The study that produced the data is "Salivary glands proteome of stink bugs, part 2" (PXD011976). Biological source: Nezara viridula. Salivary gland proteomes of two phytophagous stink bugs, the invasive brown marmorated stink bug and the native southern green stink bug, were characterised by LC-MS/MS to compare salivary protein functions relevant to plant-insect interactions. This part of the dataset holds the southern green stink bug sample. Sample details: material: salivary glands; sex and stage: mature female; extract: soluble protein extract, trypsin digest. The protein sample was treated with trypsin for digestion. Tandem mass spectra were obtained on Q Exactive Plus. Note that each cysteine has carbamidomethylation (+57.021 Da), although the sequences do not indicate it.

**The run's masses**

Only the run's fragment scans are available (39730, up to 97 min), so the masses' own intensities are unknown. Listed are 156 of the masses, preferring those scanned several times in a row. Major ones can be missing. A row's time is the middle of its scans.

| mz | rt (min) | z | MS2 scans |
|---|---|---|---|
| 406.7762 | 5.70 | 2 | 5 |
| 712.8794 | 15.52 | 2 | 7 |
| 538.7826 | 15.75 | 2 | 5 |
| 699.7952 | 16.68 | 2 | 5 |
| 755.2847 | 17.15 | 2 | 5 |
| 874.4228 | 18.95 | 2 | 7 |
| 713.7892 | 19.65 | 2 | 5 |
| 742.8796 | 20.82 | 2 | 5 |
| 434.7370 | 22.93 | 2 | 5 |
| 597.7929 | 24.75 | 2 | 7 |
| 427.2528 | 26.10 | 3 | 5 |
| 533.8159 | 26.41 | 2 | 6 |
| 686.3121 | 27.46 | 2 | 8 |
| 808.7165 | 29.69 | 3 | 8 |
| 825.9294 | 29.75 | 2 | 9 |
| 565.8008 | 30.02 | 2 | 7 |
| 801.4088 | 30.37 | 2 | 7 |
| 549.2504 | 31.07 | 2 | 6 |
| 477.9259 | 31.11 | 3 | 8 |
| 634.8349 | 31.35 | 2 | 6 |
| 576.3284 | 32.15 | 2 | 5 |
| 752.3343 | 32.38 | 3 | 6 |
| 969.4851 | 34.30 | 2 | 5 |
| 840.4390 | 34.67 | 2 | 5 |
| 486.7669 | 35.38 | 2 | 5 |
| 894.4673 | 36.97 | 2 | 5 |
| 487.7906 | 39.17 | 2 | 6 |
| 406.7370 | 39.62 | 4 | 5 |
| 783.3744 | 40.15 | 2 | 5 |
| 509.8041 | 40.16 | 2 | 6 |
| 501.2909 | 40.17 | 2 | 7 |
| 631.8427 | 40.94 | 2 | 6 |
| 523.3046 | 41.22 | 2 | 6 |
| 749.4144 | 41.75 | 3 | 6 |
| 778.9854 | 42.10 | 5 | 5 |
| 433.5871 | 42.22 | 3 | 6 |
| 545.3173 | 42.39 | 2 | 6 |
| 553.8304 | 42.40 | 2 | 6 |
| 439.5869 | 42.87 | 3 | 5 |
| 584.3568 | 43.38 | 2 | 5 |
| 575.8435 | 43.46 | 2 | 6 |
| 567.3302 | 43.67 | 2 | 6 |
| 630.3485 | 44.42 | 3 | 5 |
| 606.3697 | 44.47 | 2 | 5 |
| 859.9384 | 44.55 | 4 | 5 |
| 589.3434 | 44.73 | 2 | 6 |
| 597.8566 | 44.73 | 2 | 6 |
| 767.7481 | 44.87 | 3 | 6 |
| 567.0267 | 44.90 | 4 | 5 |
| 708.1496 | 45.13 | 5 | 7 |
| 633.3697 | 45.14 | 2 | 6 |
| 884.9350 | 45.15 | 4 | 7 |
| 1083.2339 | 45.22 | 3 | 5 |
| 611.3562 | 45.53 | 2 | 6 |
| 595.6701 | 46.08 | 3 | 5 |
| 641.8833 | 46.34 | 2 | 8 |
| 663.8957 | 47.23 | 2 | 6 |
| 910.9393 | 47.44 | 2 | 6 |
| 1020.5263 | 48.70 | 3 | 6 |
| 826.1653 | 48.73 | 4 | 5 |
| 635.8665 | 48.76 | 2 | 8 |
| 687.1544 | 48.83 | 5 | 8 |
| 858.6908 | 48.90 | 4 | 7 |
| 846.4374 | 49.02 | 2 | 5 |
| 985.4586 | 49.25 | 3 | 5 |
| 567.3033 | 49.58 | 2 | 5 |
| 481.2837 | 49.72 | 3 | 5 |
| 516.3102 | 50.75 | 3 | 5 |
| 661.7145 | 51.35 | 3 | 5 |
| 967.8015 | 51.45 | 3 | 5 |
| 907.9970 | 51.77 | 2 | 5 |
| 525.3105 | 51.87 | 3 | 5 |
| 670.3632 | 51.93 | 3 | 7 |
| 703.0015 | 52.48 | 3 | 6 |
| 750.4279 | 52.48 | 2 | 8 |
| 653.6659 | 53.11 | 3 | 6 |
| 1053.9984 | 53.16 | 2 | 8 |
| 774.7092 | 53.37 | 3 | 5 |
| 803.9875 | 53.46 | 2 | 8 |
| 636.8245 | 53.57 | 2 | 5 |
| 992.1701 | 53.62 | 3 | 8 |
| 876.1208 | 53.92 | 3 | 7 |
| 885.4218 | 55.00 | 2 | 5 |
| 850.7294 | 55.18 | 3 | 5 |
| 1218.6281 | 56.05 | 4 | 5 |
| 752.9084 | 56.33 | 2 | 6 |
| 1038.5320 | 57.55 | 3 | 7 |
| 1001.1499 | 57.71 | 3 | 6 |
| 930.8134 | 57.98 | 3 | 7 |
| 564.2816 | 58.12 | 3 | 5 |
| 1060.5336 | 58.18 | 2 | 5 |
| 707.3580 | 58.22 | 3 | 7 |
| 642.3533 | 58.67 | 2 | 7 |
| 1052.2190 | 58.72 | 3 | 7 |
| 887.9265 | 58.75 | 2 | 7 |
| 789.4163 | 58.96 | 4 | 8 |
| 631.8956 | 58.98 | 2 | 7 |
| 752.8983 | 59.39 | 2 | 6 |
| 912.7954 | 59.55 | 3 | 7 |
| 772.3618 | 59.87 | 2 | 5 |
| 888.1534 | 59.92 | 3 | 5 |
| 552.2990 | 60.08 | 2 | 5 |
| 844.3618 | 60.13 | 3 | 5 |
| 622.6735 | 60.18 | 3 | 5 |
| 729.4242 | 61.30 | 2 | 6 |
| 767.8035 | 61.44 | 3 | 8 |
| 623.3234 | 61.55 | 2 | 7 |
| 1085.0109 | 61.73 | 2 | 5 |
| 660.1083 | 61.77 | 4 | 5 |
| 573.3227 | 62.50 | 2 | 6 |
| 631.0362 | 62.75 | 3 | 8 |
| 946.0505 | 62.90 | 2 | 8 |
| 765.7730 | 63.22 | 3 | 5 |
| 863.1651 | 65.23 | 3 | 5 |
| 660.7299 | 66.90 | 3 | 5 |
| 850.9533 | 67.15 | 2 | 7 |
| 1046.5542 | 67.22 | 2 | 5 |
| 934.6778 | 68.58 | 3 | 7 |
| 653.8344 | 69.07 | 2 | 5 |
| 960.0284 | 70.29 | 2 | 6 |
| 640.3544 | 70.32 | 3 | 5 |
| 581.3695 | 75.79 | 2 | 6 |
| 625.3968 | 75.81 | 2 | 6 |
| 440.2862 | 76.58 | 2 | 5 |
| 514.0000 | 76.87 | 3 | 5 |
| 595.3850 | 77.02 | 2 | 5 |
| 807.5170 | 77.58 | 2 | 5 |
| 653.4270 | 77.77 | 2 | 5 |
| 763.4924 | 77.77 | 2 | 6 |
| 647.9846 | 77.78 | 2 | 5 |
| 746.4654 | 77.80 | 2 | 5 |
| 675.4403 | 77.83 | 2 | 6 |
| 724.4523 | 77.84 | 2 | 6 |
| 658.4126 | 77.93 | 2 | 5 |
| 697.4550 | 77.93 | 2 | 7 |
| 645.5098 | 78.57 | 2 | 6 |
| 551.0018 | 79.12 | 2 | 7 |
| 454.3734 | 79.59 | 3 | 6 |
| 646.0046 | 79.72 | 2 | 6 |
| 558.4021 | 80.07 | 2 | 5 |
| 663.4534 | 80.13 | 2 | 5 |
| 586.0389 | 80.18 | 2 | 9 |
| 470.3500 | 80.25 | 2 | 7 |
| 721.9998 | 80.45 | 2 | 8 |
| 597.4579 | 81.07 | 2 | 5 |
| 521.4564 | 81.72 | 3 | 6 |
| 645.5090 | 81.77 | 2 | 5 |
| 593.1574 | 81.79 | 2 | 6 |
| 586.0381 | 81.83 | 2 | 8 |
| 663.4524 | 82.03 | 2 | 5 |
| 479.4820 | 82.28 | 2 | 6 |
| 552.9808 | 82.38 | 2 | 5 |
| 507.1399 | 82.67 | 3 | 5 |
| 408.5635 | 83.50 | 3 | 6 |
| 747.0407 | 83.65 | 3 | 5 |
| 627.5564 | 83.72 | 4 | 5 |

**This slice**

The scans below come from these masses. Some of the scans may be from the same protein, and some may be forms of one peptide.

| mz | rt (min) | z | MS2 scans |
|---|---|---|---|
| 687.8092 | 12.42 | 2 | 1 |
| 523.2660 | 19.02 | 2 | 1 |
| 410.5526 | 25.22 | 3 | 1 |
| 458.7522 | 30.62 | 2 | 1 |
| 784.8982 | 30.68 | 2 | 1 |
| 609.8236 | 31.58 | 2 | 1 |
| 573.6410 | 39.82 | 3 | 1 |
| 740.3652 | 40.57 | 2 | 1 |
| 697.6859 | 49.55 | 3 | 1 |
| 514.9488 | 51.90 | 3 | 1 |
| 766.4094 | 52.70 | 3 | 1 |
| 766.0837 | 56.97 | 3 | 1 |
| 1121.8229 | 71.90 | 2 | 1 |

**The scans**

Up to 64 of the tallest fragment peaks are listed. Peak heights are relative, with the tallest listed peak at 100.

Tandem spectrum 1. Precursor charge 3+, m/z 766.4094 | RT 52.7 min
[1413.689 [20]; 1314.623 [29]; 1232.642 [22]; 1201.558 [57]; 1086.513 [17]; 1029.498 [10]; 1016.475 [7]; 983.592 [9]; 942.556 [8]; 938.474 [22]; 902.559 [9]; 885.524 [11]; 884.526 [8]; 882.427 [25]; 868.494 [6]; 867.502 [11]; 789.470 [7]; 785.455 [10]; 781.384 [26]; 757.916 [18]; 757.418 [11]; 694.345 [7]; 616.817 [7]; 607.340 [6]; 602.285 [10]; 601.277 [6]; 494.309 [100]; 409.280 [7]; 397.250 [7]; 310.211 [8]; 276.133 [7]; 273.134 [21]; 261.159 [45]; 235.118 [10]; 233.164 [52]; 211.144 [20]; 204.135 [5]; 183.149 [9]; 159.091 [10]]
Annotation:
183.15	internal PL-CO
211.14	internal PL
233.16	a2
235.12	internal PH
261.16	b2
310.21	internal PLV
397.25	y3
409.28	internal PLVV
494.31	y4
601.28	y11++
781.38	y7
785.46	b7
867.50	b8-NH3
882.43	y8
884.53	b8
983.59	b9
1029.50	y9
1086.51	y10
1201.56	y11
1314.62	y12
1413.69	y13
Best hit: IFLNSPLVVLN(+0.98)GFTGDDPHIK
Match probability: 0.99

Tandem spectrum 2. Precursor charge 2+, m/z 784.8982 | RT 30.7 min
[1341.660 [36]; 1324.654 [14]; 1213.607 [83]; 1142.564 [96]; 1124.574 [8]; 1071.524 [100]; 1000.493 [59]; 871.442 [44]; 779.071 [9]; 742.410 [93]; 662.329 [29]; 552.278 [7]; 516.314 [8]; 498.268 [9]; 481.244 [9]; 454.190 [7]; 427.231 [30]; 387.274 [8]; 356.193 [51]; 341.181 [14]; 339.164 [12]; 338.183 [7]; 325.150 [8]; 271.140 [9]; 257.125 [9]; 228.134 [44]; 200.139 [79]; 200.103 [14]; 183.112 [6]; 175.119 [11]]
Annotation:
175.12	y1
200.10	internal QA
200.14	a2
228.13	b2
271.14	internal QAA
338.18	b3-H2O
339.16	b3-NH3
356.19	b3
387.27	y3
427.23	b4
481.24	b5-NH3
498.27	b5
516.31	y4
552.28	b6-NH3
662.33	y12-H2O++
742.41	y6
1000.49	y8
1071.52	y9
1142.56	y10
1213.61	y11
1341.66	y12
Best hit: NIQAAAEEPEELVR
Match probability: 0.99

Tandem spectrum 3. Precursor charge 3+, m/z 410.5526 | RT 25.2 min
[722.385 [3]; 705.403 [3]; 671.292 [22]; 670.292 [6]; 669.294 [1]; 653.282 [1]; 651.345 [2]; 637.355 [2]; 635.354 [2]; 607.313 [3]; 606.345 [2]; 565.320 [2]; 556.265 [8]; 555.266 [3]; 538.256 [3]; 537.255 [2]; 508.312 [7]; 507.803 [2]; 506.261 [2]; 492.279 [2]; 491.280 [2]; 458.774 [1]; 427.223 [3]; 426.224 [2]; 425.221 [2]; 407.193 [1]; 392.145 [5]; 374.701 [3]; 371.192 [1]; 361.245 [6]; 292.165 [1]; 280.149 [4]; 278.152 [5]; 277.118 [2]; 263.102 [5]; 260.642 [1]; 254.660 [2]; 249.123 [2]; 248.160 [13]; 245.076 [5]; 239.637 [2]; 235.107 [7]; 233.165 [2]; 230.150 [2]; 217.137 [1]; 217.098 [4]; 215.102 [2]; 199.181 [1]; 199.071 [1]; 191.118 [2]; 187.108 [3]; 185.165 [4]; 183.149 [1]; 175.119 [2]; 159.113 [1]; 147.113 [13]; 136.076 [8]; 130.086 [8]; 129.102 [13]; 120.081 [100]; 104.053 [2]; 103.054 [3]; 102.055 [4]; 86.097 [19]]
Annotation:
86.10	imm(L/I)
102.06	imm(E)
120.08	imm(F)
129.10	y1-H2O
130.09	y1-NH3
136.08	imm(Y)
147.11	y1
159.11	internal VS-CO
187.11	internal VS
215.10	internal DV
230.15	y2-H2O
248.16	y2
249.12	internal EF-CO
254.66	y4++
277.12	internal EF
292.17	b2
361.25	y3
407.19	b3
506.26	b4
508.31	y4
637.36	y5
Best hit: YKDVSEFITK
Match probability: 0.99

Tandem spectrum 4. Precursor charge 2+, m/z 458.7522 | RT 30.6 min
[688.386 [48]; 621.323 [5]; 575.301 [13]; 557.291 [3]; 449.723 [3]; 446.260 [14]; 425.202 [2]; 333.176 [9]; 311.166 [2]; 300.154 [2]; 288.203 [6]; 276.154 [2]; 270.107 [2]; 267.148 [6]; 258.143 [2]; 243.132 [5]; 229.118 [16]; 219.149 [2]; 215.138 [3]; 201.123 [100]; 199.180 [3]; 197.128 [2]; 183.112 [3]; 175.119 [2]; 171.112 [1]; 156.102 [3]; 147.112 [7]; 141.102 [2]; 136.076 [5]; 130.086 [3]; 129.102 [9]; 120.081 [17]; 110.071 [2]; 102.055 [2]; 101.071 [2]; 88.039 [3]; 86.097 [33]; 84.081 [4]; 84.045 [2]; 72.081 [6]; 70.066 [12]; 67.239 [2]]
Annotation:
84.05	imm(E-H2O)
84.08	imm(K-NH3)
86.10	imm(L/I)
88.04	a1
102.06	imm(E)
129.10	y1-H2O
130.09	y1-NH3
147.11	y1
171.11	internal LG
201.12	a2
215.14	internal LE-CO
229.12	b2
243.13	internal LE
258.14	y2-H2O
276.15	y2
300.15	internal ELG
333.18	y3
446.26	y4
557.29	y5-H2O
575.30	y5
688.39	y6
Best hit: DILELGEK
Match probability: 0.99

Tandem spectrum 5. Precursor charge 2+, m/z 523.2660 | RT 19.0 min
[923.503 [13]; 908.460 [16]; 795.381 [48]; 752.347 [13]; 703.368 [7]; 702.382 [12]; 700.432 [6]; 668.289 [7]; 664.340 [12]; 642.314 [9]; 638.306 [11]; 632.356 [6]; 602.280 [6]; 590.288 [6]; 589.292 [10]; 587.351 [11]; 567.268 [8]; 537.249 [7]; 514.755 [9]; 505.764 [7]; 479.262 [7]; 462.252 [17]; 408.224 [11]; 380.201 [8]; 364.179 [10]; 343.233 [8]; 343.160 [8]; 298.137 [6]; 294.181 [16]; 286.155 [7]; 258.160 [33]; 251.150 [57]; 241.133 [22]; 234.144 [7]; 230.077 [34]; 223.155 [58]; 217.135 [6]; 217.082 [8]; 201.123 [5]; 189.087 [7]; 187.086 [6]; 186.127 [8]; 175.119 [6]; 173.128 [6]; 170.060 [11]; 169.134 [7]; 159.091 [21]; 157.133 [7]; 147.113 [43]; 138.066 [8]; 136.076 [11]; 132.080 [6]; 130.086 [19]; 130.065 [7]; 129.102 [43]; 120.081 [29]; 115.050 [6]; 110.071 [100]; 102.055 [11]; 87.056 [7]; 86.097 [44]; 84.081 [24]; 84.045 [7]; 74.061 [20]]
Annotation:
84.08	imm(K-NH3)
86.10	imm(L/I)
87.06	imm(N)
110.07	imm(H)
120.08	imm(F)
129.10	y1-H2O
130.09	y1-NH3
147.11	y1
223.16	a2
251.15	b2
294.18	y2
364.18	b3-H2O
408.22	y3
479.26	y4
514.76	precursor-NH3++
567.27	b5
638.31	b6
664.34	y6
752.35	b7
795.38	y7
908.46	y8
Best hit: HLMNAANFK
Match probability: 0.99

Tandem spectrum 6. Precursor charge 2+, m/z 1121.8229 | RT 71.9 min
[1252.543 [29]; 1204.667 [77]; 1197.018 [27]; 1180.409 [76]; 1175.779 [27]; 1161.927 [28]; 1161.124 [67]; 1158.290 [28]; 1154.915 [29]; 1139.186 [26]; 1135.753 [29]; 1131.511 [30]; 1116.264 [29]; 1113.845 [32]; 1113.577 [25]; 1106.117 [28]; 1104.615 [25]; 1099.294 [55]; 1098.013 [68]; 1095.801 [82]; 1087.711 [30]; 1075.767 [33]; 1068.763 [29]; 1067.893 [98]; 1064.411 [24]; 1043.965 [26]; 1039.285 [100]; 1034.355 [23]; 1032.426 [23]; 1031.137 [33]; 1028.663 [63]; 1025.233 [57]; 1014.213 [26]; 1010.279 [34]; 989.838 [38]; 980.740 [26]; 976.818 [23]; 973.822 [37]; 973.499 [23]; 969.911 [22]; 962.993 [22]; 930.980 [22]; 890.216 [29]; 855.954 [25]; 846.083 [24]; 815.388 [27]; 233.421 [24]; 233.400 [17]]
Annotation: no assignments
Best hit: unidentified

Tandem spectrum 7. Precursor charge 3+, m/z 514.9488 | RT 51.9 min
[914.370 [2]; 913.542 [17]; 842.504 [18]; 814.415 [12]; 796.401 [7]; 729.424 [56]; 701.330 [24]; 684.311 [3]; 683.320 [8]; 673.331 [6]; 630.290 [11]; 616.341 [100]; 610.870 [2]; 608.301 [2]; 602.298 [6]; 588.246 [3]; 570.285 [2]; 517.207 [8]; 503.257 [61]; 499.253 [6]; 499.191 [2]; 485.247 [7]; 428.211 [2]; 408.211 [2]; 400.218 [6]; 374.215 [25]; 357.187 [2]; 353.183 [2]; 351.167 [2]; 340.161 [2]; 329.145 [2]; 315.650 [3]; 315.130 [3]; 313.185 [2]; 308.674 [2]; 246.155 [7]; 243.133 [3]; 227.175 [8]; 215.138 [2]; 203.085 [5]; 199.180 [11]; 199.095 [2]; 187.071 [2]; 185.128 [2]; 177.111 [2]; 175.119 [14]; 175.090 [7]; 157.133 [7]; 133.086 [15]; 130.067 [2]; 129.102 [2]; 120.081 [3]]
Annotation:
157.13	internal IA-CO
175.09	a2
175.12	y1
185.13	internal IA
187.07	internal GE
199.18	internal LL-CO
203.09	b2
215.14	internal LE-CO
227.18	internal LL
243.13	internal LE
246.16	y2
308.67	y5++
315.13	internal AGEG
329.15	internal EQA
357.19	y3-NH3
374.22	y3
485.25	y4-H2O
503.26	y4
517.21	b6
602.30	a7
616.34	y5
630.29	b7
673.33	a8
683.32	b8-H2O
701.33	b8
729.42	y6
796.40	b9-H2O
814.42	b9
842.50	y7
913.54	y8
Best hit: MAAGEGIALLLEQAR
Match probability: 0.99

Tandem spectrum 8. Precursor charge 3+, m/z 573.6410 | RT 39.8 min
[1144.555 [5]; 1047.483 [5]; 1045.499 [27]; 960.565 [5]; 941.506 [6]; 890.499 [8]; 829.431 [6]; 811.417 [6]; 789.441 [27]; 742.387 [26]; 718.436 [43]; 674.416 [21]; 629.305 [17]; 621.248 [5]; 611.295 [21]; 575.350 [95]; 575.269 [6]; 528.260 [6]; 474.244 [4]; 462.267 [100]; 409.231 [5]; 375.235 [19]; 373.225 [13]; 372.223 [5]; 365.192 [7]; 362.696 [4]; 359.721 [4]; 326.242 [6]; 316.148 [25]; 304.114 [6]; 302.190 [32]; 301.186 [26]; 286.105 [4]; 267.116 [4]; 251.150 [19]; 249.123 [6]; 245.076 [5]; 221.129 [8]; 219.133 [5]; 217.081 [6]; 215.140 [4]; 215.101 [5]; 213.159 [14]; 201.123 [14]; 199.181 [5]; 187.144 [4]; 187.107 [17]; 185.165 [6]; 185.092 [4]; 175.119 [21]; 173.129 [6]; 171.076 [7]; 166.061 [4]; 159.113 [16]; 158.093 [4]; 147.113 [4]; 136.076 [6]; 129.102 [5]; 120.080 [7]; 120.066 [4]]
Annotation:
136.08	imm(Y)
158.09	y1-NH3
173.13	internal LS-CO
175.12	y1
185.17	internal VL-CO
187.11	internal DV-CO
187.14	internal TL-CO
201.12	internal LS
213.16	internal VL
215.10	internal DV
215.14	internal TL
217.08	internal TD
251.15	b2
286.11	internal STD-H2O
304.11	internal STD
316.15	internal TDV
362.70	b6-H2O++
365.19	b3
375.24	y3
462.27	y4
528.26	b4
575.35	y5
611.30	b5-H2O
629.31	b5
674.42	y6
742.39	b6
789.44	y7
811.42	b7-H2O
829.43	b7
890.50	y8
1045.50	b9
1144.56	b10
Best hit: IHNYTLSTDVLSSLR
Match probability: 0.99

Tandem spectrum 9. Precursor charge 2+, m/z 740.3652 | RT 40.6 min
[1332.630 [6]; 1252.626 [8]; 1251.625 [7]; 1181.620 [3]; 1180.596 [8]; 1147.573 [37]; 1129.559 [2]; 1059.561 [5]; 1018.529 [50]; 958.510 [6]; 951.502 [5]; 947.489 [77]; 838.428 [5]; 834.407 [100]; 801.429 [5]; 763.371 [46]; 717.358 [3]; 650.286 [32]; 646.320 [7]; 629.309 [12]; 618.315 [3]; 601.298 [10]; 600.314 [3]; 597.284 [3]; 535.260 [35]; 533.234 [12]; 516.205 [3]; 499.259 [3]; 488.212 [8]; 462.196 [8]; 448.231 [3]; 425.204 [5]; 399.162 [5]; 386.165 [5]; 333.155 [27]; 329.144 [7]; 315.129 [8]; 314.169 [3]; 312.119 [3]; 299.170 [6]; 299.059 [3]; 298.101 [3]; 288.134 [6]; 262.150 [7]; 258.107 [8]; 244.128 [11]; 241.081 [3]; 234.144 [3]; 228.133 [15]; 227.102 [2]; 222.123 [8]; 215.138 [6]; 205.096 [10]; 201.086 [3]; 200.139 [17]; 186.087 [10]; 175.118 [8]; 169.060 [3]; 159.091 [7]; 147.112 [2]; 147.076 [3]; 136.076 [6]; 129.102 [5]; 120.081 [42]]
Annotation:
120.08	imm(F)
159.09	imm(W)
175.12	y1
186.09	internal GQ
201.09	internal EA
205.10	b2
258.11	internal QE
262.15	y2
314.17	internal EAL
315.13	internal GQE
329.14	internal QEA
333.16	b3
386.17	internal GQEA
448.23	y3
462.20	b4
516.21	b5-NH3
533.23	b5
535.26	y4
629.31	y11-H2O++
646.32	b6
650.29	y5
717.36	b7
763.37	y6
834.41	y7
947.49	y8
1018.53	y9
1129.56	y10-H2O
1147.57	y10
Best hit: FGQEALALDSWSR
Match probability: 0.99

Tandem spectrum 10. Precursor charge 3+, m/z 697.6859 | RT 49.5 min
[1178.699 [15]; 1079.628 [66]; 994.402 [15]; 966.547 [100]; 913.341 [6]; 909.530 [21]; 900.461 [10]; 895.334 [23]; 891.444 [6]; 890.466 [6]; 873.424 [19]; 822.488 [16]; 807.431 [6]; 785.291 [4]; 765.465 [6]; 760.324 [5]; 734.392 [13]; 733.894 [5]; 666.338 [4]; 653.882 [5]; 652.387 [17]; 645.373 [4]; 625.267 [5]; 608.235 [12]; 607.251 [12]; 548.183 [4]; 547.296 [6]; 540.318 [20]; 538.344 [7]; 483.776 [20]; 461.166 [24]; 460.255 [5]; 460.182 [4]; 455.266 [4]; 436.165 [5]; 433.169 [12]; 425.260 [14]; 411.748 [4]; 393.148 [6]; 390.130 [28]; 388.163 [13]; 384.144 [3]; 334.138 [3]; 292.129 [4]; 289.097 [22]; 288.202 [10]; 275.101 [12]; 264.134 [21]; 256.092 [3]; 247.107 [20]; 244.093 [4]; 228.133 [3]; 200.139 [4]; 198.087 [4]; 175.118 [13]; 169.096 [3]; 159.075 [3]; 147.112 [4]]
Annotation:
175.12	y1
200.14	internal QV-CO
228.13	internal QV
264.13	a2
275.10	b2-NH3
288.20	y2
289.10	internal CQ
292.13	b2
334.14	internal DAF
388.16	internal CQV
390.13	b3-NH3
411.75	y7++
425.26	y3
436.17	internal FCQ
455.27	y8++
460.18	b4-H2O
461.17	b4-NH3
483.78	y9++
538.34	y4
540.32	y10++
607.25	b5-H2O
608.24	b5-NH3
625.27	b5
645.37	y12-NH3++
652.39	y5
653.88	y12++
733.89	y13++
765.47	y6
785.29	b6
807.43	y14++
822.49	y7
895.33	b7-H2O
900.46	y16++
909.53	y8
913.34	b7
966.55	y9
994.40	b8-H2O
1079.63	y10
1178.70	y11
Best hit: QYDAFCQVLGSGLNLHLR
Match probability: 0.99

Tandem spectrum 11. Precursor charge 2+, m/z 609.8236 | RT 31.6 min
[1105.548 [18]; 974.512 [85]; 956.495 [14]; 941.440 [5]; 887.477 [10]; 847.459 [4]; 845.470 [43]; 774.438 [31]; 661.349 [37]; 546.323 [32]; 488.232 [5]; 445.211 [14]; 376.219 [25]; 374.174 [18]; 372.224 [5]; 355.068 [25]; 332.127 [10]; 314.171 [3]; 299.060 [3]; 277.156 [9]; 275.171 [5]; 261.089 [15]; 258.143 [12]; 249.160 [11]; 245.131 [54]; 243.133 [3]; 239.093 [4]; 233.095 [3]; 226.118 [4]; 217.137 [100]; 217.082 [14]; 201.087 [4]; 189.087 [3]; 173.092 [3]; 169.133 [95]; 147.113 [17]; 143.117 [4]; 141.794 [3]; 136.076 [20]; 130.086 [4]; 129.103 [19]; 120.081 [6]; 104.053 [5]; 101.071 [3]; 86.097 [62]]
Annotation:
86.10	imm(L/I)
101.07	imm(Q)
104.05	imm(M)
129.10	y1-H2O
130.09	y1-NH3
147.11	y1
173.09	internal EA-CO
201.09	internal EA
217.14	a2
233.10	internal ME-CO
245.13	b2
258.14	y2-NH3
261.09	internal ME
275.17	y2
314.17	internal EAI
332.13	internal MEA
374.17	b3
376.22	y3
445.21	b4
546.32	y5
661.35	y6
774.44	y7
845.47	y8
956.50	y9-H2O
974.51	y9
1105.55	y10
Best hit: LMEAIDGLTQK
Match probability: 0.99

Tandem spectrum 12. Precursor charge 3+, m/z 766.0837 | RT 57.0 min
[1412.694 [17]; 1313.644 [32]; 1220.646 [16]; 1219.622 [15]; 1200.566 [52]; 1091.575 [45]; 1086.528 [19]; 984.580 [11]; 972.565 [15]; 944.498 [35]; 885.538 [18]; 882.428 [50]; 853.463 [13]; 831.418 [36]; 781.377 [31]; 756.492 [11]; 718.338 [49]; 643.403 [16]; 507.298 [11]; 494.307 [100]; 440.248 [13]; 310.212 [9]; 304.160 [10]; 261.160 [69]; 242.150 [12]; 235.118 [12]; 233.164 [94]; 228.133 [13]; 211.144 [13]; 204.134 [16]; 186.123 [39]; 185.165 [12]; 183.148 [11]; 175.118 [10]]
Compared with scan 1, this peptide measures about 0.98 Da lighter. Recurring here: that scan's b2, y4, y7, y8 and y10. Shifted by that mass: that scan's y11 to 1200.57, y12 to 1313.64, y13 to 1412.69.
Annotation:
183.15	internal PL-CO
211.14	internal PL
228.13	internal LN
233.16	a2
235.12	internal PH
261.16	b2
310.21	internal PLV
494.31	y4
781.38	y7
882.43	y8
1086.53	y10
1200.57	y11
1313.64	y12
1412.69	y13
Best hit: IFLNSPLVVLNGFTGDDPHIK
Match probability: 0.90

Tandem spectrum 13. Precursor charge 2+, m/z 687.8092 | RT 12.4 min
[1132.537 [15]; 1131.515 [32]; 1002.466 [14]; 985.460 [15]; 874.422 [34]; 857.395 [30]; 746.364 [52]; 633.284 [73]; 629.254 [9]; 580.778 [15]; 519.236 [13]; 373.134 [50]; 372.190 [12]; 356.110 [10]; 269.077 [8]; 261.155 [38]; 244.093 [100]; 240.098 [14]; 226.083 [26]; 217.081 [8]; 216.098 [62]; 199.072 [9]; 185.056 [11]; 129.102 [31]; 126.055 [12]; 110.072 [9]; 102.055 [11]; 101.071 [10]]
Annotation:
101.07	imm(Q)
102.06	imm(E)
129.10	y1-H2O
216.10	a2
226.08	b2-H2O
244.09	b2
261.16	y2
356.11	b3-NH3
372.19	y3-H2O
373.13	b3
519.24	y4
629.25	b5
633.28	y5
746.36	y6
857.40	y7-NH3
874.42	y7
985.46	y8-NH3
1002.47	y8
1131.52	y9
Best hit: NEEQQINEENK
Match probability: 0.99

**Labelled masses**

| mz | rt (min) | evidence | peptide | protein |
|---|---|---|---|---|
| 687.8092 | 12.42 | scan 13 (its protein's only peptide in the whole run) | NEEQQINEENK | JNK-interacting protein 3 (A0A9P0ECA1) (rests on one peptide) |
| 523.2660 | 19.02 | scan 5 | HLMNAANFK | Interferon-related developmental regulator 1 (A0A9P0H7Y9) |
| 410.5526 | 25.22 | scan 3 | YKDVSEFITK | Brix domain-containing protein (A0A9P0MPV7) |
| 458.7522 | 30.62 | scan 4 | DILELGEK | Interferon-related developmental regulator 1 (A0A9P0H7Y9) |
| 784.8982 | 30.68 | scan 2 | NIQAAAEEPEELVR | Brix domain-containing protein (A0A9P0MPV7) |
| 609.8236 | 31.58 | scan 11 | LMEAIDGLTQK | Interferon-related developmental regulator 1 (A0A9P0H7Y9) |
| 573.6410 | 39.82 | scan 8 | IHNYTLSTDVLSSLR | Brix domain-containing protein (A0A9P0MPV7) |
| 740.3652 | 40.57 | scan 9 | FGQEALALDSWSR | Interferon-related developmental regulator 1 (A0A9P0H7Y9) |
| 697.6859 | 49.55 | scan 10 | QYDAFCQVLGSGLNLHLR | Interferon-related developmental regulator 1 (A0A9P0H7Y9) |
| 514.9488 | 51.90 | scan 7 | MAAGEGIALLLEQAR | Interferon-related developmental regulator 1 (A0A9P0H7Y9) |
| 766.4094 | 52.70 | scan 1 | IFLNSPLVVLN(+0.98)GFTGDDPHIK | Brix domain-containing protein (A0A9P0MPV7) |
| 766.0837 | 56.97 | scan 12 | IFLNSPLVVLNGFTGDDPHIK | Brix domain-containing protein (A0A9P0MPV7) |
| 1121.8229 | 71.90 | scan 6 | unknown | - |

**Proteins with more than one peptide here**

- Scans 1, 2, 3, 8 and 12: 4 peptides of Brix domain-containing protein (NEZAVI_LOCUS9631, A0A9P0MPV7). These scans cover residues 13-26, 111-125, 133-153 and 223-232 of its 470 residues.
- Scans 4, 5, 7, 9, 10 and 11: 6 peptides of Interferon-related developmental regulator 1 (NEZAVI_LOCUS6944, A0A9P0H7Y9). These scans cover residues 67-77, 263-277, 337-349, 352-369, 376-383 and 400-408 of its 427 residues.